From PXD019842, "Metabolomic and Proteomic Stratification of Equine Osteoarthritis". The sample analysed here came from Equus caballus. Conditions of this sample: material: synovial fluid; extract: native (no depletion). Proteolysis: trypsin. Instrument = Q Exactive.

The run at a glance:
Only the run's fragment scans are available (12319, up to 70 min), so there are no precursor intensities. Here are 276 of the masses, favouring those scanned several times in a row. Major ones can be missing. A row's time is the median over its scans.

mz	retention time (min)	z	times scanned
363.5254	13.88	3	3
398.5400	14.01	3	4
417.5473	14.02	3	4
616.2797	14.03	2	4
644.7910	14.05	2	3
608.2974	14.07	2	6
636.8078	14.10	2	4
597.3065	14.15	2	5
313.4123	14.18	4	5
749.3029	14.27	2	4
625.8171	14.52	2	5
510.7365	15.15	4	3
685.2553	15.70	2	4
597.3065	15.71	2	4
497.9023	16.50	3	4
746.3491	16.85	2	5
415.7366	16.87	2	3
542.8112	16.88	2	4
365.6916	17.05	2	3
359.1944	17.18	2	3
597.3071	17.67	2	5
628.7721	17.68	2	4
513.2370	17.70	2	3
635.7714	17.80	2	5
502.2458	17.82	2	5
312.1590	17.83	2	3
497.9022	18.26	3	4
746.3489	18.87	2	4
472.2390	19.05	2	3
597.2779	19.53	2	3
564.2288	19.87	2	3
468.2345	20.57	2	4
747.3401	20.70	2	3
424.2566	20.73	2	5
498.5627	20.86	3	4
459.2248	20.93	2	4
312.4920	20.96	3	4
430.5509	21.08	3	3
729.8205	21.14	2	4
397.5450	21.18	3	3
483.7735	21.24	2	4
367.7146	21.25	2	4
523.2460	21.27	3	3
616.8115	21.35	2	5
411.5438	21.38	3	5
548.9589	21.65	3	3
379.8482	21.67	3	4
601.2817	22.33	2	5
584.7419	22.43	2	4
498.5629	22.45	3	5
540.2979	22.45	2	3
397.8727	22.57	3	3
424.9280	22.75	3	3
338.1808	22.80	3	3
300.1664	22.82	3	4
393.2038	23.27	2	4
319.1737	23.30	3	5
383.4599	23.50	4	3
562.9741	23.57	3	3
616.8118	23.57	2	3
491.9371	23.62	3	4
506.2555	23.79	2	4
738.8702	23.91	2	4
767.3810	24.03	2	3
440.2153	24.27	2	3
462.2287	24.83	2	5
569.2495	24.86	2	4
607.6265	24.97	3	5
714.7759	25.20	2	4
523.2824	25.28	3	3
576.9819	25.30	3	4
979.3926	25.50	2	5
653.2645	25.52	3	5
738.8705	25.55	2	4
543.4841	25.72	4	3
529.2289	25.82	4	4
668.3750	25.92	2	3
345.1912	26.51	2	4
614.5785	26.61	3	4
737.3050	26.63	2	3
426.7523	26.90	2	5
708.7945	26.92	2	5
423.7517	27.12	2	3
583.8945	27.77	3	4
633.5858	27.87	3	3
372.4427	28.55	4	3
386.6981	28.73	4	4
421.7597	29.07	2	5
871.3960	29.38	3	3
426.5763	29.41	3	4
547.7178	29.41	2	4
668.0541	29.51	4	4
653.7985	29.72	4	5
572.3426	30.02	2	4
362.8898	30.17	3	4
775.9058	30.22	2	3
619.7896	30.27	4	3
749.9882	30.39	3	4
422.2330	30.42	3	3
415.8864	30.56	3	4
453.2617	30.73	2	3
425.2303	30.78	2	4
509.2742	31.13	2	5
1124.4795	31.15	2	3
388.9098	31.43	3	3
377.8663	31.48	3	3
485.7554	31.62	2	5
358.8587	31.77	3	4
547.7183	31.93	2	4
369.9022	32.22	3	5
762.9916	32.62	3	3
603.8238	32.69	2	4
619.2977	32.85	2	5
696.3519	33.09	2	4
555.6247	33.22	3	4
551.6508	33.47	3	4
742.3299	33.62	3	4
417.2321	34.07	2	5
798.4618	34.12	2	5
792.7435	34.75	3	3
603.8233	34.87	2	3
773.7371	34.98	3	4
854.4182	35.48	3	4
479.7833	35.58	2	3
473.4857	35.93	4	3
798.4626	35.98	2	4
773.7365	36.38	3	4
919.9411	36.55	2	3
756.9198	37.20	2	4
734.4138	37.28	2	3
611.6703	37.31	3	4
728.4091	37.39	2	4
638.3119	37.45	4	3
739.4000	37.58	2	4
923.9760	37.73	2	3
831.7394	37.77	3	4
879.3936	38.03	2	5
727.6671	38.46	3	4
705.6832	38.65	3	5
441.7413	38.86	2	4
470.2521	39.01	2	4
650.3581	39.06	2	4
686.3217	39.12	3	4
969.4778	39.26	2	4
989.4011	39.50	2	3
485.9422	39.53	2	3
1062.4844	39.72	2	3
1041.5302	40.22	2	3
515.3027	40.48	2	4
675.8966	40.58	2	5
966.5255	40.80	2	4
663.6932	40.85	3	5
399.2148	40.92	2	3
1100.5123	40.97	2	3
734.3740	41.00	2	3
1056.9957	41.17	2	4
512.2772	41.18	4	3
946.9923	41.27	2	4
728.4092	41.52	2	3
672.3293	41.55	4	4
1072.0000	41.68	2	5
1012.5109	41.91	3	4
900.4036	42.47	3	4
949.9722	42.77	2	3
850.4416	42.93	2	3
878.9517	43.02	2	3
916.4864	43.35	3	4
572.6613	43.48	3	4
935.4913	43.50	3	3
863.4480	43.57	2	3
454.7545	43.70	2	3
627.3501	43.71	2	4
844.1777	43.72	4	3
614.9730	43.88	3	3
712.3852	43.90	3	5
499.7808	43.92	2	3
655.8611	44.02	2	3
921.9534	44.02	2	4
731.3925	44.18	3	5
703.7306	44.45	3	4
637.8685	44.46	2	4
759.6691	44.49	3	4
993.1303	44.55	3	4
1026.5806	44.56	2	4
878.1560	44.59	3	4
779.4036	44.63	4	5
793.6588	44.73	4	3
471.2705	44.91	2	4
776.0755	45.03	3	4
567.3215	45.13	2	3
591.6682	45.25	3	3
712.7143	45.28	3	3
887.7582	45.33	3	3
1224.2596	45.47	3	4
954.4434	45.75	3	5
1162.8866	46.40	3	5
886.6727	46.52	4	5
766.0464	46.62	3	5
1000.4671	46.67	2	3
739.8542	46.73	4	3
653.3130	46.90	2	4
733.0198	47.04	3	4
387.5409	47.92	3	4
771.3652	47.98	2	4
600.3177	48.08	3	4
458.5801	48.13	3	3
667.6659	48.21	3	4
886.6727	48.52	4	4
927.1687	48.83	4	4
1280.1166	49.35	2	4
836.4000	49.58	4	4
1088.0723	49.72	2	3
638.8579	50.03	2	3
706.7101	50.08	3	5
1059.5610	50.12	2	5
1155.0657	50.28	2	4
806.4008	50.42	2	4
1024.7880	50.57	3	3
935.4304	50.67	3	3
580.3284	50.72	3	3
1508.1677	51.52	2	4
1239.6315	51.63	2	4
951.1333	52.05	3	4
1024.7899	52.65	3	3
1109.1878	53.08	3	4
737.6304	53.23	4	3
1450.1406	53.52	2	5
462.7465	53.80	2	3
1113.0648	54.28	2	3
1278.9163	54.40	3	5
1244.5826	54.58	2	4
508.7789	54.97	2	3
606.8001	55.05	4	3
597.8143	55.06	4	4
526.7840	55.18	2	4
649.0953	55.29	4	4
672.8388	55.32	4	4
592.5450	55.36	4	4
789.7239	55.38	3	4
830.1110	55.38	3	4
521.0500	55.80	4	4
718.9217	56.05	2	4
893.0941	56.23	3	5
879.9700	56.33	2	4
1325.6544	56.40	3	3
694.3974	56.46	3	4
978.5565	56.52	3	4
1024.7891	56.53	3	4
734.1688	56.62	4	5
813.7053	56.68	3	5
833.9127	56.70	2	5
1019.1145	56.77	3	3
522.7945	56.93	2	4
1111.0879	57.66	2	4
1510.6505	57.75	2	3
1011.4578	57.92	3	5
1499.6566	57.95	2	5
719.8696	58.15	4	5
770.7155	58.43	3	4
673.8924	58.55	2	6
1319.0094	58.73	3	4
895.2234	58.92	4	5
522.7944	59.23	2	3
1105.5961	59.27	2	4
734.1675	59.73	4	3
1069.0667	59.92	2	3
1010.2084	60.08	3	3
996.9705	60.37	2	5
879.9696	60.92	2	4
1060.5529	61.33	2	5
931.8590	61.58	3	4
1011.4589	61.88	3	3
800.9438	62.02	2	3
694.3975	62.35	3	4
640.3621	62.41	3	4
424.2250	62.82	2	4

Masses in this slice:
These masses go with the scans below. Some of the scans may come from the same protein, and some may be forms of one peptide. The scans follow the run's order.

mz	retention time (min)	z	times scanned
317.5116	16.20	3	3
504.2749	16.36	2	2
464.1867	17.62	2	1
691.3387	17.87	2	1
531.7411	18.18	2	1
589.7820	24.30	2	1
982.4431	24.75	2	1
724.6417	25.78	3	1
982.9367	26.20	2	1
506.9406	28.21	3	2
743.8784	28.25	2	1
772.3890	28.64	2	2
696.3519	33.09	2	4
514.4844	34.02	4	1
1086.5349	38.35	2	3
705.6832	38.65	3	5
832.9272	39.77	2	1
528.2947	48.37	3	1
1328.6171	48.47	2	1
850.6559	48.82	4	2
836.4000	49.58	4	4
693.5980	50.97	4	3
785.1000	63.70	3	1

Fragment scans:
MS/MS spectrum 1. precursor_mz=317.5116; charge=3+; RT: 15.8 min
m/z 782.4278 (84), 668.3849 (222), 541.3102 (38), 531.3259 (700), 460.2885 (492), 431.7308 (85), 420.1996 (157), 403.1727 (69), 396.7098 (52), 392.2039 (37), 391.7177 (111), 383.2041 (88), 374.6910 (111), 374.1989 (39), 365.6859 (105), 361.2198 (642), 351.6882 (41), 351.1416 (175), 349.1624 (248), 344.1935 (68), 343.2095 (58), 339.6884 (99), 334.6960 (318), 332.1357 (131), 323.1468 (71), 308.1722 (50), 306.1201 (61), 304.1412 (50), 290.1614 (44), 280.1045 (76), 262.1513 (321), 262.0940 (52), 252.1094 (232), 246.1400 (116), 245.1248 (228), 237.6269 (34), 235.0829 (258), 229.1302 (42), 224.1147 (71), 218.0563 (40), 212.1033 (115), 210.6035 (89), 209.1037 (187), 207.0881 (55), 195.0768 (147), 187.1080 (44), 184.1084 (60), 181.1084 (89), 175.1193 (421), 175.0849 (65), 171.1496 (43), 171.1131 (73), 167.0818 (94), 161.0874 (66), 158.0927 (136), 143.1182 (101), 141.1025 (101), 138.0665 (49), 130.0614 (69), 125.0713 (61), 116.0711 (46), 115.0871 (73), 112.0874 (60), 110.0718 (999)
What each peak is: 175.1193 [y1]; 262.1513 [y2]; 361.2198 [y3]; 460.2885 [y4]; 531.3259 [y5]; 668.3849 [y6]; 334.6960 [y6(2+)]; 782.4278 [y7]; 391.7177 [y7(2+)]; 420.1996 [b4]; 210.6035 [b4(2+)]; 158.0927 [y1-17]; 245.1248 [y2-17]; 343.2095 [y3-18]; 344.1935 [y3-17]; 383.2041 [y7-17(2+)]; 431.7308 [y8-17(2+)]; 403.1727 [b4-17]; 141.1025 [a2]; 392.2039 [a4]; 143.1182 [int AV-28]; 171.1131 [int AV]; 181.1084 [int HA-28]; 184.1084 [int PN-28]; 187.1080 [int VS]; 209.1037 [int HA]; 212.1033 [int PN]; 224.1147 [int NH-28]; 252.1094 [int NH]; 308.1722 [int HAV]; 323.1468 [int NHA]; 349.1624 [int PNH]; 110.0718 [Imm-H]; 112.0874 [Imm-R-17]
Best candidate: APNHAVVSR
Reliability: near certain
Protein: Serotransferrin (TF, P27425)

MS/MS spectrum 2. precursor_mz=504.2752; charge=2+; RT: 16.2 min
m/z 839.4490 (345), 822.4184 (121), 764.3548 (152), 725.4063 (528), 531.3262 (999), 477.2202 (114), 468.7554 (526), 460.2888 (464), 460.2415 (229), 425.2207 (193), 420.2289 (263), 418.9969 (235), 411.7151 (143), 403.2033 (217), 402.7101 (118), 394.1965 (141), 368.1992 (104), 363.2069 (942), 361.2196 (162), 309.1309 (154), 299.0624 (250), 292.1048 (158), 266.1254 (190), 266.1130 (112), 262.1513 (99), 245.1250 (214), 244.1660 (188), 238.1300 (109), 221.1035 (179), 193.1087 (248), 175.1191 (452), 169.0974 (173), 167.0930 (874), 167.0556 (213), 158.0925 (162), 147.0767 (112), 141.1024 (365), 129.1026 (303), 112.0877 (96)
Compared with scan 1, the neutral mass is about 57.02 Da heavier. The peaks in common include scan 1's y1, y2, y3, y4 and y5. Moved by the same mass, divided by the ion's charge: that scan's b4 to 477.2202, y6 to 725.4063, y6(2+) to 363.2069, y7 to 839.4490, y7(2+) to 420.2289.
What each peak is: 175.1191 [y1]; 262.1513 [y2]; 361.2196 [y3]; 460.2888 [y4]; 531.3262 [y5]; 725.4063 [y6]; 363.2069 [y6(2+)]; 839.4490 [y7]; 420.2289 [y7(2+)]; 468.7554 [y8(2+)]; 169.0974 [b2]; 477.2202 [b4]; 158.0925 [y1-17]; 245.1250 [y2-17]; 822.4184 [y7-17]; 411.7151 [y7-17(2+)]; 460.2415 [y8-17(2+)]; 266.1130 [b3-17]; 141.1024 [a2]; 238.1300 [int H(+57.02)A-28]; 266.1254 [int H(+57.02)A]; 309.1309 [int NH(+57.02)]; 112.0877 [Imm-R-17]
Best candidate: APNH(+57.02)AVVSR
Reliability: very likely
Protein: Serotransferrin (TF, P27425)

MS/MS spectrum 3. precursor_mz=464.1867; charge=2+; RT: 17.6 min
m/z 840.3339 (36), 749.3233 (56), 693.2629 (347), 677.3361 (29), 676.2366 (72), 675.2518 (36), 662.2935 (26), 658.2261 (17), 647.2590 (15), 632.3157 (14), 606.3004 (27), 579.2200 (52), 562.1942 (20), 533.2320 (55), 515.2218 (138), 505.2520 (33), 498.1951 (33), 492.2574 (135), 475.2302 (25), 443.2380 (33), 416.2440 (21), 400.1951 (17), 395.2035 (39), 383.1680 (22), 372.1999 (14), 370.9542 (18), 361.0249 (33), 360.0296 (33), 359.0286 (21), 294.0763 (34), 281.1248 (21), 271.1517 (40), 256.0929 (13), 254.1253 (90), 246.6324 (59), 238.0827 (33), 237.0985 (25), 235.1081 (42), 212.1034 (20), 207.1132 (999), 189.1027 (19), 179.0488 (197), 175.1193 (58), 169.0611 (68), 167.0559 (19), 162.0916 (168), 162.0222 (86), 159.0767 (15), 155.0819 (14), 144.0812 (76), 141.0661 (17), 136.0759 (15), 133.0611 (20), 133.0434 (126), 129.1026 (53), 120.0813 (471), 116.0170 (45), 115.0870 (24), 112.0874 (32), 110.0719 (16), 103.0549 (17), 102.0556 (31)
What each peak is: 179.0488 [y1]; 294.0763 [y2]; 579.2200 [y4]; 693.2629 [y5]; 840.3339 [y6]; 235.1081 [b2]; 505.2520 [b4]; 749.3233 [b6]; 562.1942 [y4-17]; 675.2518 [y5-18]; 676.2366 [y5-17]; 207.1132 [a2]; 271.1517 [int NR]; 400.1951 [int NRE]; 515.2218 [int NRED]; 102.0556 [Imm-E]; 112.0874 [Imm-R-17]; 120.0813 [Imm-F]; 133.0434 [Imm-C(cam)]
Best candidate: SFNREDC(+57.02)
Reliability: near certain
Protein: Ig-like domain-containing protein (A0A3Q2LJM7)

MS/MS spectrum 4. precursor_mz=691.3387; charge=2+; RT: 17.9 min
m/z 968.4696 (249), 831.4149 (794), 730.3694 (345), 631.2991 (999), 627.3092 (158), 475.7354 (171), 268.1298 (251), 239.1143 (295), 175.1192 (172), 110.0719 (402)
What each peak is: 175.1192 [y1]; 631.2991 [y5]; 730.3694 [y6]; 831.4149 [y7]; 968.4696 [y8]; 627.3092 [y11(2+)]; 475.7354 [y8-18(2+)]; 239.1143 [int TH]; 110.0719 [Imm-H]
Best candidate: GAPSTHTVPAC(+57.02)QR
Reliability: near certain
Protein: Complement component C7 (C7, A0A9L0TLN0)

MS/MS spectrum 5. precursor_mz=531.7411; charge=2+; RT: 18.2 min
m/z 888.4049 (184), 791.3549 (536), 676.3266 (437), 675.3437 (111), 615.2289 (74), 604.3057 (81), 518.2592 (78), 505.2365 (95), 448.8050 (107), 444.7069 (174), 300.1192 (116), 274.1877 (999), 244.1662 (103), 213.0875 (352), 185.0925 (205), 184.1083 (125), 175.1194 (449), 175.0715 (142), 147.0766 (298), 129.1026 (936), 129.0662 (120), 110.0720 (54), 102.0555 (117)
What each peak is: 175.1194 [y1]; 274.1877 [y2]; 518.2592 [y4]; 676.3266 [y6]; 791.3549 [y7]; 888.4049 [y8]; 444.7069 [y8(2+)]; 175.0715 [b2]; 147.0766 [a2]; 185.0925 [int SP]; 213.0875 [int PD]; 300.1192 [int SPD]; 615.2289 [int PDSAED]; 102.0555 [Imm-E]
Best candidate: SSPDSAEDVR
Reliability: near certain
Protein: Alpha-2-HS-glycoprotein (AHSG, A0A5F5Q0V8)

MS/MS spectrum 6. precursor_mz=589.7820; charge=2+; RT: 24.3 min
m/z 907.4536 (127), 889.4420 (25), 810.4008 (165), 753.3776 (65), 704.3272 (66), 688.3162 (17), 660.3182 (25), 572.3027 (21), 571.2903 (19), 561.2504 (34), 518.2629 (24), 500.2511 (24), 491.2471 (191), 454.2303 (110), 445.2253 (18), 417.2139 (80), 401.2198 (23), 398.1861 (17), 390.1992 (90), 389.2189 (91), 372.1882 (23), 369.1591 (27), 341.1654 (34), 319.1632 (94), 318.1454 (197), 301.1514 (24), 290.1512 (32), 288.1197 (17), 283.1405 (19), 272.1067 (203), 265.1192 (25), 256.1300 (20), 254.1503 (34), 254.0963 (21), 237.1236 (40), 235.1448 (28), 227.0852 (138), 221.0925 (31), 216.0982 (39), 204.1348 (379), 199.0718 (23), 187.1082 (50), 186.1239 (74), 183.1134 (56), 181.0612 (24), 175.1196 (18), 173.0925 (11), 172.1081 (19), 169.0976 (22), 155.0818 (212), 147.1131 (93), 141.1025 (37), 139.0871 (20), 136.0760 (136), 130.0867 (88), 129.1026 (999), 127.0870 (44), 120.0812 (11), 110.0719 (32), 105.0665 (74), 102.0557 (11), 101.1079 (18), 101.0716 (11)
What each peak is: 147.1131 [y1]; 204.1348 [y2]; 319.1632 [y3]; 390.1992 [y4]; 491.2471 [y5]; 753.3776 [y7]; 810.4008 [y8]; 907.4536 [y9]; 454.2303 [y9(2+)]; 272.1067 [b2]; 369.1591 [b3]; 688.3162 [b6]; 129.1026 [y1-18]; 130.0867 [y1-17]; 186.1239 [y2-18]; 187.1082 [y2-17]; 301.1514 [y3-18]; 372.1882 [y4-18]; 237.1236 [y5-18(2+)]; 572.3027 [y6-18]; 889.4420 [y9-18]; 445.2253 [y9-18(2+)]; 254.0963 [b2-18]; 341.1654 [a3]; 660.3182 [a6]; 127.0870 [int PG-28]; 155.0818 [int PG]; 173.0925 [int TA]; 221.0925 [int GY]; 288.1197 [int TAD]; 318.1454 [int PGY]; 417.2139 [int PGYV]; 518.2629 [int PGYVT]; 101.1079 [Imm-K]; 136.0760 [Imm-Y]
Best candidate: C(+39.99)KPGYVTADGK
Reliability: likely
Protein: Complement factor H (CFH, F7E3H8), if the peptide is right

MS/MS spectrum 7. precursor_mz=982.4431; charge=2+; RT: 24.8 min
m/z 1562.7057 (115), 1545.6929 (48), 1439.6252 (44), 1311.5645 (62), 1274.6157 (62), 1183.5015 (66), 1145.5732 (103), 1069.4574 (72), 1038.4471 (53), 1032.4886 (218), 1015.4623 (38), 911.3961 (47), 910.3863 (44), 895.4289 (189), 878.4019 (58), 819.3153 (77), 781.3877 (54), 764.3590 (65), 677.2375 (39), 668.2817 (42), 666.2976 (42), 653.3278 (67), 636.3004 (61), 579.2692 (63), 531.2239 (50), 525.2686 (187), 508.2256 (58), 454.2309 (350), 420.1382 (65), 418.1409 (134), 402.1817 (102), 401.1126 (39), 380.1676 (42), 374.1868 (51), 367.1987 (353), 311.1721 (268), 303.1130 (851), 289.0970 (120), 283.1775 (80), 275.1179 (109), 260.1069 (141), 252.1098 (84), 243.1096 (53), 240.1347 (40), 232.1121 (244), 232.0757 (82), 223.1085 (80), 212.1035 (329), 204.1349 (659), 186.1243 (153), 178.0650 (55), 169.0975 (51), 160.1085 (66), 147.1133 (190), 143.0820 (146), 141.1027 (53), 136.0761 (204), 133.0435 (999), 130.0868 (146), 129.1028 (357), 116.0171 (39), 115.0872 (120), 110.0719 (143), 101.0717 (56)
What each peak is: 147.1133 [y1]; 204.1349 [y2]; 367.1987 [y3]; 454.2309 [y4]; 525.2686 [y5]; 653.3278 [y6]; 781.3877 [y7]; 895.4289 [y8]; 1032.4886 [y9]; 1145.5732 [y10]; 1274.6157 [y11]; 1562.7057 [y13]; 143.0820 [b2]; 303.1130 [b3]; 402.1817 [b4]; 819.3153 [b7]; 1069.4574 [b9]; 1183.5015 [b10]; 1311.5645 [b11]; 1439.6252 [b12]; 129.1028 [y1-18]; 130.0868 [y1-17]; 186.1243 [y2-18]; 636.3004 [y6-17]; 764.3590 [y7-17]; 878.4019 [y8-17]; 1015.4623 [y9-17]; 1545.6929 [y13-17]; 115.0872 [a2]; 275.1179 [a3]; 374.1868 [a4]; 232.0757 [int AC(+57.02)]; 232.1121 [int C(+57.02)V-28]; 243.1096 [int NQ]; 252.1098 [int HN]; 260.1069 [int C(+57.02)V]; 289.0970 [int C(+57.02)Q]; 380.1676 [int HNQ]; 418.1409 [int C(+57.02)QE]; 420.1382 [int C(+57.02)VC(+57.02)]; 508.2256 [int HNQQ]; 531.2239 [int C(+57.02)QEL]; 101.0717 [Imm-Q]; 110.0719 [Imm-H]; 133.0435 [Imm-C(cam)]; 136.0761 [Imm-Y]
Best candidate: AAC(+57.02)VC(+57.02)QELHNQQASYGK
Reliability: near certain
Protein: Serotransferrin (TF, P27425)

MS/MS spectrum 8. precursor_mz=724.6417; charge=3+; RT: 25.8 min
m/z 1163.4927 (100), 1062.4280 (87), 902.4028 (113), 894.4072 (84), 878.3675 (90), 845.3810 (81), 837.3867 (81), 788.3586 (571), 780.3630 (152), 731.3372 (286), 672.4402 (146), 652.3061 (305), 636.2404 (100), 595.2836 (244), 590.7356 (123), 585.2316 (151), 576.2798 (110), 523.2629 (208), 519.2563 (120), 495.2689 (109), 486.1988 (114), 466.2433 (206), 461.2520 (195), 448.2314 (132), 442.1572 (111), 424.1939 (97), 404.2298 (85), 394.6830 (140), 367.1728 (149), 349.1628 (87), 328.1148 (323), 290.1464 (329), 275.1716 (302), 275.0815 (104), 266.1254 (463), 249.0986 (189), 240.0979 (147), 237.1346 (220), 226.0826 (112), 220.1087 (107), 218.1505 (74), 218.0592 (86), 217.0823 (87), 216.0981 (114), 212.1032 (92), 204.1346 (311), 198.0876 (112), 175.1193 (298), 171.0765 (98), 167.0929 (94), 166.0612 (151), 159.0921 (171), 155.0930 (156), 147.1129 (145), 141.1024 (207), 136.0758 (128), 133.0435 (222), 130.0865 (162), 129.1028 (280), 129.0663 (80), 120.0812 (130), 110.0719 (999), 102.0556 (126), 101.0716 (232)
What each peak is: 147.1129 [y1]; 218.1505 [y2]; 404.2298 [y3]; 519.2563 [y4]; 731.3372 [y6]; 845.3810 [y7]; 1062.4280 [y9]; 266.1254 [b2]; 367.1728 [b3]; 466.2433 [b4]; 652.3061 [b5]; 780.3630 [b6]; 894.4072 [b7]; 129.1028 [y1-18]; 130.0865 [y1-17]; 249.0986 [b2-17]; 349.1628 [b3-18]; 448.2314 [b4-18]; 328.1148 [int PDD]; 442.1572 [int NPDD]; 585.2316 [int PDDWA]; 101.0716 [Imm-Q]; 110.0719 [Imm-H]; 133.0435 [Imm-C(cam)]; 159.0921 [Imm-W]
Best candidate: HQTVE(+57.02)QNTDGC(+57.02)NPDDWAK
Reliability: toss-up
Close rivals: HQTVEQNTDGC(+57.02)NPDD(+57.02)WAK [long shot]; HQTVEQNTDGC(+57.02)NPD(+57.02)DWAK [long shot]
The fragments leave the site open.
Protein: a variant or close relative of Serotransferrin (TF, P27425), if the peptide is right

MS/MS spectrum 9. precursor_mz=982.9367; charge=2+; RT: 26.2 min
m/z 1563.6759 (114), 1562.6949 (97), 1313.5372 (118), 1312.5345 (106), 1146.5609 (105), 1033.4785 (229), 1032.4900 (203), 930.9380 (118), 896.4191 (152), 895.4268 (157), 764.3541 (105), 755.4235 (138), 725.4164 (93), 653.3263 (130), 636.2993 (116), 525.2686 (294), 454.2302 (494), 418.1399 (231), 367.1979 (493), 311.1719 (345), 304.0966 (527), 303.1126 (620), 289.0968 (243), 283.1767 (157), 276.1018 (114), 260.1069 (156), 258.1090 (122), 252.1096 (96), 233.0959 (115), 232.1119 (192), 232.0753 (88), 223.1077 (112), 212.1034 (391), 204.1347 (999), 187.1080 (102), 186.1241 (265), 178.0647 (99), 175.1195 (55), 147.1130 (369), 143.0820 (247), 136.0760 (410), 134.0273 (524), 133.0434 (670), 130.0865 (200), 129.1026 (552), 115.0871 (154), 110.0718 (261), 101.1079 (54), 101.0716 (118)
What each peak is: 147.1130 [y1]; 204.1347 [y2]; 367.1979 [y3]; 454.2302 [y4]; 525.2686 [y5]; 653.3263 [y6]; 896.4191 [y8]; 1033.4785 [y9]; 1146.5609 [y10]; 1563.6759 [y13]; 143.0820 [b2]; 303.1126 [b3]; 1312.5345 [b11]; 129.1026 [y1-18]; 130.0865 [y1-17]; 186.1241 [y2-18]; 187.1080 [y2-17]; 636.2993 [y6-17]; 764.3541 [y7-17]; 115.0871 [a2]; 232.0753 [int AC(+57.02)]; 232.1119 [int C(+57.02)V-28]; 258.1090 [int QE]; 260.1069 [int C(+57.02)V]; 289.0968 [int C(+57.02)Q]; 418.1399 [int C(+57.02)QE]; 101.0716 [Imm-Q]; 101.1079 [Imm-K]; 110.0718 [Imm-H]; 133.0434 [Imm-C(cam)]; 136.0760 [Imm-Y]; 1313.5372 [b11 iso1]
Best candidate: AAC(+57.02)VC(+57.02)QELHN(+0.98)QQASYGK
Reliability: toss-up
Close rivals: AAC(+57.02)VC(+57.02)QELHNQ(+0.98)QASYGK [long shot]; AAC(+57.02)VC(+57.02)Q(+0.98)ELHNQQASYGK [long shot]
The fragments leave the site open.
Protein: Serotransferrin (TF, P27425)

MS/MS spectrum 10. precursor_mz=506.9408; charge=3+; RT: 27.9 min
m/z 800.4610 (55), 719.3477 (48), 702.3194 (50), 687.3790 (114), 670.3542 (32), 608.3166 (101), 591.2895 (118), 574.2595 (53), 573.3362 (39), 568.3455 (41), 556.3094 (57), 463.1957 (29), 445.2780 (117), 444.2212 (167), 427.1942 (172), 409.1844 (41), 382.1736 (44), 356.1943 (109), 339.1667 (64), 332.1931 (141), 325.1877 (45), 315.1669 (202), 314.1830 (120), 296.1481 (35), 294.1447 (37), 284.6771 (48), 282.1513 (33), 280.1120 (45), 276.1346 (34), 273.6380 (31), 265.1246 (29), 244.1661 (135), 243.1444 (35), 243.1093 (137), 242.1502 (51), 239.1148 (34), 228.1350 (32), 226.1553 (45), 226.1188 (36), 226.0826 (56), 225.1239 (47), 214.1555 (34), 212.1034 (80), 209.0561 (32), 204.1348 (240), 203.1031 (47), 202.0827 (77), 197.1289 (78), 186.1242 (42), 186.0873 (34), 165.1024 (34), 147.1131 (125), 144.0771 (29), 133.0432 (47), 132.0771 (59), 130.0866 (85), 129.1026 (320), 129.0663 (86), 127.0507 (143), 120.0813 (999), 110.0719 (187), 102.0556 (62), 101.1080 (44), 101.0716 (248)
What each peak is: 147.1131 [y1]; 204.1348 [y2]; 332.1931 [y3]; 445.2780 [y4]; 573.3362 [y5]; 687.3790 [y6]; 800.4610 [y7]; 243.1444 [b2]; 444.2212 [b4]; 591.2895 [b5]; 296.1481 [b5(2+)]; 719.3477 [b6]; 129.1026 [y1-18]; 130.0866 [y1-17]; 186.1242 [y2-18]; 314.1830 [y3-18]; 315.1669 [y3-17]; 556.3094 [y5-17]; 670.3542 [y6-17]; 226.1188 [b2-17]; 427.1942 [b4-17]; 574.2595 [b5-17]; 702.3194 [b6-17]; 101.1080 [a1]; 186.0873 [int QG]; 202.0827 [int NS]; 214.1555 [int QL-28]; 228.1350 [int LN]; 242.1502 [int QL]; 243.1093 [int NQ]; 276.1346 [int FQ]; 356.1943 [int QLN]; 463.1957 [int NSNF]; 101.0716 [Imm-Q]; 120.0813 [Imm-F]
Best candidate: KNSNFQLNQLQGK
Reliability: near certain
Protein: Serotransferrin (TF, P27425)

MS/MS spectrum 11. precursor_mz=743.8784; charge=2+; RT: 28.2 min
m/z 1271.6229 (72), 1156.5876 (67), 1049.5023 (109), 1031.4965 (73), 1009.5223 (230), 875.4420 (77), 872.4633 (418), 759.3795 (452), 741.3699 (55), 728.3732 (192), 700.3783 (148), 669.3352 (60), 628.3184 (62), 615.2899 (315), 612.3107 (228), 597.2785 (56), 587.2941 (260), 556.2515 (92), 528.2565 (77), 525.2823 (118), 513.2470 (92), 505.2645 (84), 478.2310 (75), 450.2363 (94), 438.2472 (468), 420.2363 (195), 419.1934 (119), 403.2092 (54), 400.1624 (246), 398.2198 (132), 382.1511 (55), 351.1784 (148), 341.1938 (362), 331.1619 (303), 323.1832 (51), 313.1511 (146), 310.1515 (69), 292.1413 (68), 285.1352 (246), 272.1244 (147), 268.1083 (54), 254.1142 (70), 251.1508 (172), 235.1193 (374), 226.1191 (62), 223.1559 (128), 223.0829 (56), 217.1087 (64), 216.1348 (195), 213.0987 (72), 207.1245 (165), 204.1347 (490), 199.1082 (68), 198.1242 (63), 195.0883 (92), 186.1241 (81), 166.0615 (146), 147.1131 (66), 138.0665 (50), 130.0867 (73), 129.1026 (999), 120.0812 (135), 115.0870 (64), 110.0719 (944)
What each peak is: 147.1131 [y1]; 204.1347 [y2]; 341.1938 [y3]; 438.2472 [y4]; 525.2823 [y5]; 612.3107 [y6]; 759.3795 [y7]; 872.4633 [y8]; 1009.5223 [y9]; 505.2645 [y9(2+)]; 1156.5876 [y10]; 1271.6229 [y11]; 216.1348 [b2]; 331.1619 [b3]; 478.2310 [b4]; 615.2899 [b5]; 728.3732 [b6]; 875.4420 [b7]; 1049.5023 [b9]; 129.1026 [y1-18]; 130.0867 [y1-17]; 186.1241 [y2-18]; 323.1832 [y3-18]; 420.2363 [y4-18]; 741.3699 [y7-18]; 198.1242 [b2-18]; 199.1082 [b2-17]; 313.1511 [b3-18]; 597.2785 [b5-18]; 1031.4965 [b9-18]; 450.2363 [a4]; 587.2941 [a5]; 700.3783 [a6]; 195.0883 [int HG]; 207.1245 [int PH-28]; 223.1559 [int HL-28]; 235.1193 [int PH]; 251.1508 [int HL]; 254.1142 [int SSP-18]; 272.1244 [int SSP]; 285.1352 [int FH]; 292.1413 [int PHG]; 398.2198 [int FHL]; 400.1624 [int DFH]; 419.1934 [int FSSP]; 513.2470 [int DFHL]; 528.2565 [int KDFH]; 110.0719 [Imm-H]; 120.0812 [Imm-F]
Best candidate: SKDFHLFSSPHGK
Reliability: near certain
Protein: Serotransferrin (TF, P27425)

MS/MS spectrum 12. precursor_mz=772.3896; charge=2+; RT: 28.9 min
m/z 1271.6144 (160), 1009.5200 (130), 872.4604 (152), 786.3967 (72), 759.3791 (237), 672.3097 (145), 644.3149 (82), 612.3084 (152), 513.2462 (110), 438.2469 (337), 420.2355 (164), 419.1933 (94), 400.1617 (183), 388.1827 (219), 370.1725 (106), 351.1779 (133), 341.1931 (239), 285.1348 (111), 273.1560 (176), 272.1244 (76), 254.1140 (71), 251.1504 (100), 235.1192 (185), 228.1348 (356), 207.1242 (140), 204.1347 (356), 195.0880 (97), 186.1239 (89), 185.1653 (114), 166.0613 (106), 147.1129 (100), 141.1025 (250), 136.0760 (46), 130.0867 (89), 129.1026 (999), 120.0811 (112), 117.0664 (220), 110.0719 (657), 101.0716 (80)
Against scan 11, this peptide measures about 57.02 Da heavier. Recurring here: that scan's y2, y3, y4, y6, y7, y8, y9 and y11. Shifted by that mass: scan 11's b2 to 273.1560, b3 to 388.1827, b5 to 672.3097.
What each peak is: 147.1129 [y1]; 204.1347 [y2]; 341.1931 [y3]; 438.2469 [y4]; 612.3084 [y6]; 759.3791 [y7]; 872.4604 [y8]; 1009.5200 [y9]; 1271.6144 [y11]; 273.1560 [b2]; 388.1827 [b3]; 672.3097 [b5]; 129.1026 [y1-18]; 130.0867 [y1-17]; 186.1239 [y2-18]; 420.2355 [y4-18]; 370.1725 [b3-18]; 117.0664 [a1]; 644.3149 [a5]; 195.0880 [int HG]; 207.1242 [int PH-28]; 235.1192 [int PH]; 251.1504 [int HL]; 254.1140 [int SSP-18]; 272.1244 [int SSP]; 285.1348 [int FH]; 400.1617 [int DFH]; 419.1933 [int FSSP]; 513.2462 [int DFHL]; 110.0719 [Imm-H]; 120.0811 [Imm-F]
Best candidate: (+57.02)-SKDFHLFSSPHGK
Reliability: toss-up
Close rivals: SK(+57.02)DFHLFSSPHGK [long shot]
The fragments leave the site open.
Protein: Serotransferrin (TF, P27425), if the peptide is right

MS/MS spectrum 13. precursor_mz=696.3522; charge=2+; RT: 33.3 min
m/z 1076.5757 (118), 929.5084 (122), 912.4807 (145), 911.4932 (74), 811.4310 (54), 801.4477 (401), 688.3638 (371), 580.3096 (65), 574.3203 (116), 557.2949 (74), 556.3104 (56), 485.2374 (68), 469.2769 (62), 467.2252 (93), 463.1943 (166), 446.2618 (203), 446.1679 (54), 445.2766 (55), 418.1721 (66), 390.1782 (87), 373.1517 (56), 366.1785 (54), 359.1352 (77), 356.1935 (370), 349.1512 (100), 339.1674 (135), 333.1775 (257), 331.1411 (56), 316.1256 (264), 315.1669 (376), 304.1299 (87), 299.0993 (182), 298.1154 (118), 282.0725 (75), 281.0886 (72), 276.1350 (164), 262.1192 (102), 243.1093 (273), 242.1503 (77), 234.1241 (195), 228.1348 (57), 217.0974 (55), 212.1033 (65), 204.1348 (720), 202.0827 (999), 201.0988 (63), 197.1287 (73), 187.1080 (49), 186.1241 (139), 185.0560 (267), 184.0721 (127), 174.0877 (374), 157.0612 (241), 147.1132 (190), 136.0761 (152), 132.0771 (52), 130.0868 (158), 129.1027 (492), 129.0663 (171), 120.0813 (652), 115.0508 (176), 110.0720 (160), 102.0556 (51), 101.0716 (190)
What each peak is: 147.1132 [y1]; 204.1348 [y2]; 333.1775 [y3]; 446.2618 [y4]; 574.3203 [y5]; 688.3638 [y6]; 801.4477 [y7]; 929.5084 [y8]; 1076.5757 [y9]; 202.0827 [b2]; 316.1256 [b3]; 463.1943 [b4]; 129.1027 [y1-18]; 130.0868 [y1-17]; 186.1241 [y2-18]; 187.1080 [y2-17]; 315.1669 [y3-18]; 557.2949 [y5-17]; 912.4807 [y8-17]; 184.0721 [b2-18]; 185.0560 [b2-17]; 298.1154 [b3-18]; 299.0993 [b3-17]; 446.1679 [b4-17]; 174.0877 [a2]; 228.1348 [int LN]; 234.1241 [int NF-28]; 242.1503 [int QL]; 243.1093 [int NQ]; 262.1192 [int NF]; 276.1350 [int FQ]; 331.1411 [int SNF-18]; 349.1512 [int SNF]; 356.1935 [int QLN]; 390.1782 [int NFQ]; 469.2769 [int LNQL]; 485.2374 [int NQLQ(+0.98)]; 101.0716 [Imm-Q]; 120.0813 [Imm-F]
Best candidate: NSNFQLNQLQ(+0.98)GK
Reliability: near certain
Protein: Serotransferrin (TF, P27425)

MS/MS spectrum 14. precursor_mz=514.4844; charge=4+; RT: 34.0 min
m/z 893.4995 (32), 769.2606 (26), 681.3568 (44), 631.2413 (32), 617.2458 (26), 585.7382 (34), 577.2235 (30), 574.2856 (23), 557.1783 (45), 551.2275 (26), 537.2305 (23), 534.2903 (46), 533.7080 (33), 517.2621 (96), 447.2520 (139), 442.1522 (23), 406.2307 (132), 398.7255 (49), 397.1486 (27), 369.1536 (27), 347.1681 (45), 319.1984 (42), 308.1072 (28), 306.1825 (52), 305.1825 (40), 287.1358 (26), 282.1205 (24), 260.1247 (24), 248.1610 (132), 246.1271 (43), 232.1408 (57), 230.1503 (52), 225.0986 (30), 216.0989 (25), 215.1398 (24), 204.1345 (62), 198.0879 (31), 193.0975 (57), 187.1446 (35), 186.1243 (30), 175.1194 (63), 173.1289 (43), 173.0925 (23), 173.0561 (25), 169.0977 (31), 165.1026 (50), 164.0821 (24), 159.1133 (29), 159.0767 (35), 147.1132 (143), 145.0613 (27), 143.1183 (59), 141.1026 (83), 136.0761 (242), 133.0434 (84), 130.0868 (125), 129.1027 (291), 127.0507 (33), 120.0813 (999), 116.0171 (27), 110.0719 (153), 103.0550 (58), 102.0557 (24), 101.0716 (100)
What each peak is: 147.1132 [y1]; 248.1610 [y2]; 319.1984 [y3]; 406.2307 [y4]; 534.2903 [y5]; 681.3568 [y6]; 551.2275 [b9(2+)]; 631.2413 [b10(2+)]; 129.1027 [y1-18]; 130.0868 [y1-17]; 230.1503 [y2-18]; 517.2621 [y5-17]; 127.0507 [int GS-18]; 145.0613 [int GS]; 159.0767 [int SA]; 173.0925 [int AT]; 198.0879 [int QS-18]; 216.0989 [int QS]; 225.0986 [int SH]; 260.1247 [int SAT]; 282.1205 [int GSH]; 287.1358 [int QSA]; 308.1072 [int FC(+57.02)]; 442.1522 [int GSHC(+57.02)]; 101.0716 [Imm-Q]; 110.0719 [Imm-H]; 120.0813 [Imm-F]; 133.0434 [Imm-C(cam)]
Best candidate: NGSHC(+57.02)PDK(+58.01)FC(+57.02)LFQSATK
Reliability: toss-up
Close rivals: (+58.01)-NGSHC(+57.02)PDKFC(+57.02)LFQSATK [long shot]
The fragments leave the site open.
Protein: Serotransferrin (TF, P27425), if the peptide is right

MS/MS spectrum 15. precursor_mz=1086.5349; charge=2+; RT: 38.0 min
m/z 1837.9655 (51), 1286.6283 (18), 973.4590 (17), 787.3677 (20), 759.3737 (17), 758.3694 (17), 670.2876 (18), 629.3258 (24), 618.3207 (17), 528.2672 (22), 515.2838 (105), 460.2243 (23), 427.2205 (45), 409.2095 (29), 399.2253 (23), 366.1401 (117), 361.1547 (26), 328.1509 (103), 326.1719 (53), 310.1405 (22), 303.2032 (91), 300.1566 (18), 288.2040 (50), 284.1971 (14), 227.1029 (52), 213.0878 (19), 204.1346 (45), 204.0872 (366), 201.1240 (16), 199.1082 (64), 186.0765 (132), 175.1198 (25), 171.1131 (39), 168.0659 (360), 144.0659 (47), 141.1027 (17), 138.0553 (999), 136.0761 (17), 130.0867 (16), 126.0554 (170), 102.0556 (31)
What each peak is: no ion series assigned
Best candidate: no peptide assigned

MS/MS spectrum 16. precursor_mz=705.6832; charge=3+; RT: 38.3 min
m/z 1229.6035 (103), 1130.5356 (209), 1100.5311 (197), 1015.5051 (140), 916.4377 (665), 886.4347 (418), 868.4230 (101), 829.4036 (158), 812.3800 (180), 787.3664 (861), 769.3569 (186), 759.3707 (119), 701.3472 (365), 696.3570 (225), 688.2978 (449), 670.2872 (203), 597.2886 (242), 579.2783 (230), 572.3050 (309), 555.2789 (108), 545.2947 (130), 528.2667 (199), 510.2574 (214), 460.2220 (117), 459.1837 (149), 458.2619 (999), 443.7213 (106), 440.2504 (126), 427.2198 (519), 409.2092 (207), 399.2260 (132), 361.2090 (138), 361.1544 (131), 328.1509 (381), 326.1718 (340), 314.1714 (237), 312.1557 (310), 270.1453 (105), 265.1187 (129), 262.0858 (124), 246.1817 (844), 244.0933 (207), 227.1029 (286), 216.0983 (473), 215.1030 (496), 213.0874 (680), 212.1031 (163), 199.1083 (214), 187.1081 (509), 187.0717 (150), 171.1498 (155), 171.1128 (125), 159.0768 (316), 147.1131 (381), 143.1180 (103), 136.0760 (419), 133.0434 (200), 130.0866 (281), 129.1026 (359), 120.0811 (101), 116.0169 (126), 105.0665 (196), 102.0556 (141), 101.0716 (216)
What each peak is: 147.1131 [y1]; 246.1817 [y2]; 361.2090 [y3]; 458.2619 [y4]; 572.3050 [y5]; 701.3472 [y6]; 829.4036 [y7]; 916.4377 [y8]; 1015.5051 [y9]; 1130.5356 [y10]; 1229.6035 [y11]; 199.1083 [b2]; 328.1509 [b3]; 427.2198 [b4]; 528.2667 [b5]; 688.2978 [b6]; 787.3664 [b7]; 886.4347 [b8]; 1100.5311 [b10]; 129.1026 [y1-18]; 130.0866 [y1-17]; 440.2504 [y4-18]; 555.2789 [y5-17]; 812.3800 [y7-17]; 409.2092 [b4-18]; 510.2574 [b5-18]; 670.2872 [b6-18]; 769.3569 [b7-18]; 868.4230 [b8-18]; 171.1128 [a2]; 399.2260 [a4]; 759.3707 [a7]; 187.1081 [int VS]; 212.1031 [int NP]; 213.0874 [int PD]; 215.1030 [int VD]; 216.0983 [int SQ]; 227.1029 [int PE]; 244.0933 [int EN]; 262.0858 [int TC(+57.02)]; 312.1557 [int PDV]; 314.1714 [int VVD]; 326.1718 [int PEV]; 361.1544 [int VTC(+57.02)]; 459.1837 [int SQEN]; 460.2220 [int VTC(+57.02)V]; 101.0716 [Imm-Q]; 102.0556 [Imm-E]; 133.0434 [Imm-C(cam)]
Best candidate: TPEVTC(+57.02)VVVDVSQENPDVK
Reliability: near certain
Protein: Immunoglobulin heavy constant mu (IGHM, A0A3Q2I9S7)

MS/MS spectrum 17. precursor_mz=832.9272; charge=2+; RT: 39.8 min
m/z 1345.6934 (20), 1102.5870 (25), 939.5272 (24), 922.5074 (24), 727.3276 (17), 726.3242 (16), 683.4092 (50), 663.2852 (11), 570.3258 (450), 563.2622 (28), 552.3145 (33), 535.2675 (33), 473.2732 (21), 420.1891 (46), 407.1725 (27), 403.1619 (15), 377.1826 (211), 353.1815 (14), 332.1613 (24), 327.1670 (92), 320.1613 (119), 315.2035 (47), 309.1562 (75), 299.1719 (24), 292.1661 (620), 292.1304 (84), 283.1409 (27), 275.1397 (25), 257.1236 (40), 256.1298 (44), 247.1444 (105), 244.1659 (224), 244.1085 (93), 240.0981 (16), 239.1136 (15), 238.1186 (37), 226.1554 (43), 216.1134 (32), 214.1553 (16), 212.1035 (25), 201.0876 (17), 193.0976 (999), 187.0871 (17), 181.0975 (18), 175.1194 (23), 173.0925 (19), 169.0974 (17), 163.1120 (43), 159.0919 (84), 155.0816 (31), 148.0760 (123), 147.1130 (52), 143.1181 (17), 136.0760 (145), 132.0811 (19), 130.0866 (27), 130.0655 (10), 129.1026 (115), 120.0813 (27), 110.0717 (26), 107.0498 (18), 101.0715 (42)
What each peak is: 147.1130 [y1]; 244.1659 [y2]; 315.2035 [y3]; 473.2732 [y5]; 570.3258 [y6]; 683.4092 [y7]; 939.5272 [y9]; 1102.5870 [y10]; 1345.6934 [y12]; 320.1613 [b3]; 377.1826 [b4]; 563.2622 [b5]; 726.3242 [b6]; 129.1026 [y1-18]; 130.0866 [y1-17]; 226.1554 [y2-18]; 552.3145 [y6-18]; 922.5074 [y9-17]; 193.0976 [a2]; 292.1661 [a3]; 535.2675 [a5]; 155.0816 [int PG]; 169.0974 [int AP]; 173.0925 [int TA]; 216.1134 [int GW-28]; 238.1186 [int PGT-18]; 244.1085 [int GW]; 256.1298 [int PGT]; 257.1236 [int QQ]; 292.1304 [int YQ]; 327.1670 [int PGTA]; 407.1725 [int GWY]; 420.1891 [int YQQ]; 101.0715 [Imm-Q]; 136.0760 [Imm-Y]; 159.0919 [Imm-W]
Best candidate: GYVGWYQQIPGTAPK
Reliability: near certain
Protein: Immmunoglobulin lambda light chain variable region (IGL, A0A0A1E439)

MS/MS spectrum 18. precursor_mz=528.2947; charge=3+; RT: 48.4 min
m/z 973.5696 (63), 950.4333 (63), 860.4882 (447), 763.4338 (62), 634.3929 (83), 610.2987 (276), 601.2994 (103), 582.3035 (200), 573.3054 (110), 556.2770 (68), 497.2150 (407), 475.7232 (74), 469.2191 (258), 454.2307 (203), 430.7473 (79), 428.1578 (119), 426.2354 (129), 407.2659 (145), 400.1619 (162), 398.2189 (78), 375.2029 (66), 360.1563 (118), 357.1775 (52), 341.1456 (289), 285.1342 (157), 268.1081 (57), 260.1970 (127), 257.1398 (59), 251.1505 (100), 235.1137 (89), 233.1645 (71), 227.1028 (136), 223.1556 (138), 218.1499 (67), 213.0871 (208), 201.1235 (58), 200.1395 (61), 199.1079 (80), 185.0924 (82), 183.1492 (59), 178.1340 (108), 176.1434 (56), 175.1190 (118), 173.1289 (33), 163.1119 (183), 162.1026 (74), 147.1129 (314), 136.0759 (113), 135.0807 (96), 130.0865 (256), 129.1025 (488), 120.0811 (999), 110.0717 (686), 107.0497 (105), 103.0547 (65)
What each peak is: 147.1129 [y1]; 260.1970 [y2]; 407.2659 [y3]; 634.3929 [y5]; 763.4338 [y6]; 860.4882 [y7]; 430.7473 [y7(2+)]; 973.5696 [y8]; 610.2987 [b5]; 129.1025 [y1-18]; 130.0865 [y1-17]; 183.1492 [a2]; 582.3035 [a5]; 185.0924 [int PD-28]; 199.1079 [int PE-28]; 213.0871 [int PD]; 223.1556 [int HI-28]; 227.1028 [int PE]; 251.1505 [int HI]; 257.1398 [int FH-28]; 285.1342 [int FH]; 341.1456 [int PEN]; 357.1775 [int ENL]; 360.1563 [int PDF]; 375.2029 [int NLF]; 398.2189 [int FHI]; 400.1619 [int DFH]; 454.2307 [int IPEN]; 497.2150 [int PDFH]; 601.2994 [int PENLF]; 110.0717 [Imm-H]; 120.0811 [Imm-F]
Best candidate: LPDFHIPENLFLK
Reliability: near certain
Protein: Apolipoprotein B (APOB, A0A3Q2HRX3)

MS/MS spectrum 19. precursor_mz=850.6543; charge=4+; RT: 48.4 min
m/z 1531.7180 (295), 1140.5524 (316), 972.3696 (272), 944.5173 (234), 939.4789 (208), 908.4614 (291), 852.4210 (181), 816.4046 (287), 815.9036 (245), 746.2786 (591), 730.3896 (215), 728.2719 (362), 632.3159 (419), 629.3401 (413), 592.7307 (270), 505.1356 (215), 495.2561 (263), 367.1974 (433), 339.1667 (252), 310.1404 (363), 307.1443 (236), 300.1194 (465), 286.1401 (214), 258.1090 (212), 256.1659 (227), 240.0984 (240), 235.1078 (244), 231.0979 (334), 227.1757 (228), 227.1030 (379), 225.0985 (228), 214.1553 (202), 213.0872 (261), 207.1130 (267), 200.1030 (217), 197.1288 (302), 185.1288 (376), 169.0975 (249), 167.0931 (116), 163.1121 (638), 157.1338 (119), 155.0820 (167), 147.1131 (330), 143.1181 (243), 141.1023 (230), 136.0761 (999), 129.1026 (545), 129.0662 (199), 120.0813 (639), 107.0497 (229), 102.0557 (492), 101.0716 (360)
What each peak is: 147.1131 [y1]; 367.1974 [y3]; 495.2561 [y4]; 632.3159 [y5]; 939.4789 [y7]; 1140.5524 [y9]; 1531.7180 [y12]; 815.9036 [y13(2+)]; 746.2786 [b6]; 972.3696 [b8]; 129.1026 [y1-18]; 339.1667 [b3-17]; 728.2719 [b6-18]; 101.0716 [a1]; 214.1553 [a2]; 256.1659 [int AAL]; 286.1401 [int AVD]; 505.1356 [int NC(+57.02)DD]; 102.0557 [Imm-E]; 136.0761 [Imm-Y]; 816.4046 [y13(2+) iso1]
Best candidate: QLNC(+57.02)DDPETEQAALLAVDYINSH(+57.02)IHQGYK
Reliability: long shot
Protein: Alpha-2-HS-glycoprotein (AHSG, A0A5F5Q0V8), if the peptide is right

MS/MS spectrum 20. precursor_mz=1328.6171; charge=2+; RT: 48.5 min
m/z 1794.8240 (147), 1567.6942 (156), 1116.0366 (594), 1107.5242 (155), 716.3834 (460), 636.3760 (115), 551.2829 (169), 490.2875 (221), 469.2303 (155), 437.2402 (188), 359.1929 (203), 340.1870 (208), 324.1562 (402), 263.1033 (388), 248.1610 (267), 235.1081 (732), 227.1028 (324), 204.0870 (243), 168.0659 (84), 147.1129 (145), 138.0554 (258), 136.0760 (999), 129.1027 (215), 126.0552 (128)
What each peak is: 147.1129 [y1]; 248.1610 [y2]; 490.2875 [y4]; 716.3834 [y6]; 1567.6942 [y13]; 1794.8240 [y15]; 1116.0366 [y19(2+)]; 263.1033 [b2]; 129.1027 [y1-18]; 359.1929 [y3-18]; 1107.5242 [y19-17(2+)]; 235.1081 [a2]; 227.1028 [int PE]; 324.1562 [int PPE]; 340.1870 [int PEI]; 437.2402 [int PPEI]; 469.2303 [int PELE]; 551.2829 [int PPEIN]; 136.0760 [Imm-Y]
Best candidate: DFYPPEINIEWQSNGQPELETK + a sodium ion in place of a proton (+21.982 Da) (site open)
Reliability: toss-up
Protein: Immunoglobulin heavy constant mu (IGHM, A0A3Q2I9S7), if the peptide is right

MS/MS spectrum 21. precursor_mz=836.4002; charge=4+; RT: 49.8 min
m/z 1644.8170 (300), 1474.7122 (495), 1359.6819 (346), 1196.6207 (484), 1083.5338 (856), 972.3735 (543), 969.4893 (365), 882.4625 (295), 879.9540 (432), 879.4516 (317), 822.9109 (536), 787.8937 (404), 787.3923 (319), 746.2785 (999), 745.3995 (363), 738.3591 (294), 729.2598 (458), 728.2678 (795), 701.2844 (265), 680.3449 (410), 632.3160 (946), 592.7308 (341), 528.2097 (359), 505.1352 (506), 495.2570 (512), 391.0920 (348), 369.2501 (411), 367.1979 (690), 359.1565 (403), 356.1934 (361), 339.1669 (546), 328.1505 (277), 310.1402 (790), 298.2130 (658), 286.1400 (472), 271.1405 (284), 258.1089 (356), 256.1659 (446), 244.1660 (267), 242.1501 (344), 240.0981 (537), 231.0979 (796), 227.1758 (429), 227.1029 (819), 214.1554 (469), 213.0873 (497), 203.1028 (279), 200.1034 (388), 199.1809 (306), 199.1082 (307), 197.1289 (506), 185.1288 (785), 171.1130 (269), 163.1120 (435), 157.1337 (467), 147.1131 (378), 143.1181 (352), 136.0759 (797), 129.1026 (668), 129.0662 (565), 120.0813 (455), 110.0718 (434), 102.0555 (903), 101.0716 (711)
What each peak is: 147.1131 [y1]; 367.1979 [y3]; 495.2570 [y4]; 632.3160 [y5]; 745.3995 [y6]; 882.4625 [y7]; 969.4893 [y8]; 1083.5338 [y9]; 1196.6207 [y10]; 1359.6819 [y11]; 680.3449 [y11(2+)]; 1474.7122 [y12]; 787.3923 [y13(2+)]; 1644.8170 [y14]; 822.9109 [y14(2+)]; 879.4516 [y15(2+)]; 242.1501 [b2]; 356.1934 [b3]; 746.2785 [b6]; 972.3735 [b8]; 129.1026 [y1-18]; 339.1669 [b3-17]; 728.2678 [b6-18]; 101.0716 [a1]; 214.1554 [a2]; 143.1181 [int AV-28]; 157.1337 [int AL-28]; 171.1130 [int AV]; 185.1288 [int AL]; 199.1082 [int PE-28]; 199.1809 [int LL-28]; 200.1034 [int QA]; 203.1028 [int ET-28]; 213.0873 [int DP]; 227.1029 [int PE]; 227.1758 [int LL]; 231.0979 [int ET]; 240.0981 [int EQ-18]; 256.1659 [int AAL]; 258.1089 [int EQ]; 271.1405 [int QAA]; 286.1400 [int AVD]; 298.2130 [int ALL]; 310.1402 [int PET-18]; 328.1505 [int PET]; 359.1565 [int TEQ]; 369.2501 [int AALL]; 391.0920 [int C(+57.02)DD]; 505.1352 [int NC(+57.02)DD]; 102.0555 [Imm-E]; 110.0718 [Imm-H]; 136.0759 [Imm-Y]; 787.8937 [y13(2+) iso1]; 879.9540 [y15(2+) iso1]
Best candidate: QLNC(+57.02)DDPETEQAALLAVDYINSHIHQGYK
Reliability: near certain
Protein: Alpha-2-HS-glycoprotein (AHSG, A0A5F5Q0V8)

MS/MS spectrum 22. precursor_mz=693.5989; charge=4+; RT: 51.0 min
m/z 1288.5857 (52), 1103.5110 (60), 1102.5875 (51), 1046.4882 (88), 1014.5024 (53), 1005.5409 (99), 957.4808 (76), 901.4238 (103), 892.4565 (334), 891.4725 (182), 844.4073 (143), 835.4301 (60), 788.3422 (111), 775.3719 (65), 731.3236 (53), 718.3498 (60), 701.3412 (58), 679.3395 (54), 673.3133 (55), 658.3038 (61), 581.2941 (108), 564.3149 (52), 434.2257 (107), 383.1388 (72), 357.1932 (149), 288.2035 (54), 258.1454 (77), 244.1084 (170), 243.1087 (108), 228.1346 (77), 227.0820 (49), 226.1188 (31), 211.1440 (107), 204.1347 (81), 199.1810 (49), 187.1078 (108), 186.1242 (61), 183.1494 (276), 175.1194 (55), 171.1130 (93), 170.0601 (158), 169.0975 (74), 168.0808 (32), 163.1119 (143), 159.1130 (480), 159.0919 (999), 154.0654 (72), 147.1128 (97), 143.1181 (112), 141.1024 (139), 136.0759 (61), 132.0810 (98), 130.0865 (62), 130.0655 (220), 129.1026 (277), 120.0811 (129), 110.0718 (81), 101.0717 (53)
What each peak is: 147.1128 [y1]; 434.2257 [y4]; 581.2941 [y5]; 718.3498 [y6]; 1046.4882 [y9]; 1288.5857 [y11]; 701.3412 [y12(2+)]; 187.1078 [b2]; 673.3133 [b6]; 788.3422 [b7]; 901.4238 [b8]; 1014.5024 [b9]; 129.1026 [y1-18]; 130.0865 [y1-17]; 258.1454 [y2-18]; 169.0975 [b2-18]; 159.1130 [a2]; 143.1181 [int GL-28]; 171.1130 [int GL]; 228.1346 [int LN]; 243.1087 [int NQ]; 244.1084 [int WG]; 357.1932 [int IWG]; 101.0717 [Imm-Q]; 110.0718 [Imm-H]; 120.0811 [Imm-F]; 159.0919 [Imm-W]
Best candidate: SVDGK(+57.02)EDLIWGLLNQAQEHFGTEK
Reliability: long shot
Close rivals: SVDGKE(+57.02)DLIWGLLNQAQEHFGTEK [long shot]; (+57.02)-SVDGKEDLIWGLLNQAQEHFGTEK [long shot]; SVD(+57.02)GKEDLIWGLLNQAQEHFGTEK [long shot]
The fragments leave the site open.
Protein: Serotransferrin (TF, P27425), if the peptide is right

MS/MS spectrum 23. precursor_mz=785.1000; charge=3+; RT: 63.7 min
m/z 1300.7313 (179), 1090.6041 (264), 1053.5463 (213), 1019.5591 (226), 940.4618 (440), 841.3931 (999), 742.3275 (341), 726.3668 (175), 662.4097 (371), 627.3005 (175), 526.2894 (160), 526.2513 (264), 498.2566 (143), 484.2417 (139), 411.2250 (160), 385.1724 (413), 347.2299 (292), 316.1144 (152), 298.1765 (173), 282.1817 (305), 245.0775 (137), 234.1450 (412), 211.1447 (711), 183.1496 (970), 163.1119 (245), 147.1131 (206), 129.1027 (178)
What each peak is: 147.1131 [y1]; 234.1450 [y2]; 347.2299 [y3]; 662.4097 [y6]; 1019.5591 [y9]; 1090.6041 [y10]; 1300.7313 [y12]; 298.1765 [b3]; 484.2417 [b5]; 726.3668 [b7]; 841.3931 [b8]; 940.4618 [b9]; 1053.5463 [b10]; 129.1027 [y1-18]; 183.1496 [int LP-28]; 211.1447 [int LP]; 245.0775 [int ED]; 282.1817 [int PLA]; 316.1144 [int AED]; 385.1724 [int PTAD]; 411.2250 [int PLAE]; 498.2566 [int PTADL]; 526.2513 [int PLAED]; 627.3005 [int PTADLE]
Best candidate: VPTADLEDVLPLAEDITTILSK
Reliability: near certain
Protein: Vitamin D-binding protein (GC, F6T0P6)

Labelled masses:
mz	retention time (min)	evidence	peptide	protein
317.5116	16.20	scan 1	APNHAVVSR	TF
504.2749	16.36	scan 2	APNH(+57.02)AVVSR	TF
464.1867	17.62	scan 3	SFNREDC(+57.02)	Ig-like domain-containing protein (A0A3Q2LJM7)
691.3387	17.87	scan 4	GAPSTHTVPAC(+57.02)QR	Complement component C7 (A0A9L0TLN0)
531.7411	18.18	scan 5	SSPDSAEDVR	AHSG
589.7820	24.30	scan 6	C(+39.99)KPGYVTADGK (uncertain)	CFH, if the peptide is right
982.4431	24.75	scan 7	AAC(+57.02)VC(+57.02)QELHNQQASYGK	TF
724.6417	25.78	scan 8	HQTVE(+57.02)QNTDGC(+57.02)NPDDWAK (only a guess)	a variant or close relative of TF, if the peptide is right
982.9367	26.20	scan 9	AAC(+57.02)VC(+57.02)QELHN(+0.98)QQASYGK (site uncertain)	TF
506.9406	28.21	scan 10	KNSNFQLNQLQGK	TF
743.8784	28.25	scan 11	SKDFHLFSSPHGK	TF
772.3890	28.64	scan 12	(+57.02)-SKDFHLFSSPHGK (uncertain)	TF, if the peptide is right
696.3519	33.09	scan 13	NSNFQLNQLQ(+0.98)GK	TF
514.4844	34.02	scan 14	NGSHC(+57.02)PDK(+58.01)FC(+57.02)LFQSATK (only a guess)	TF, if the peptide is right
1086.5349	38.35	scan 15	unknown	-
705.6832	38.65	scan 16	TPEVTC(+57.02)VVVDVSQENPDVK	IGHM
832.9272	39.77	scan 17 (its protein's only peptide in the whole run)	GYVGWYQQIPGTAPK	IGL (rests on one peptide)
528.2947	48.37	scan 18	LPDFHIPENLFLK	APOB
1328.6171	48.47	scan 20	DFYPPEINIEWQSNGQPELETK, carrying a sodium ion in place of a proton (+21.982 Da) at an undetermined site (only a guess)	IGHM, if the peptide is right
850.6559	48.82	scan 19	QLNC(+57.02)DDPETEQAALLAVDYINSH(+57.02)IHQGYK (only a guess)	AHSG, if the peptide is right
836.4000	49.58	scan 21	QLNC(+57.02)DDPETEQAALLAVDYINSHIHQGYK	AHSG
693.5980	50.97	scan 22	SVDGK(+57.02)EDLIWGLLNQAQEHFGTEK (only a guess)	TF, if the peptide is right
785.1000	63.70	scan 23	VPTADLEDVLPLAEDITTILSK	Vitamin D-binding protein (F6T0P6)

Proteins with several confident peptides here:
- Scans 1, 2, 7, 9, 10, 11 and 13: 5 peptides of Serotransferrin (TF, P27425). These scans cover residues 119-131, 300-312, 609-617 and 621-637 of its 706 residues. Scans 8, 12, 14 and 22 may belong here too.
- Scans 5 and 21: 2 peptides of Alpha-2-HS-glycoprotein (AHSG, A0A5F5Q0V8). These scans cover residues 29-57 and 133-142 of its 363 residues. Scan 19 may belong here too.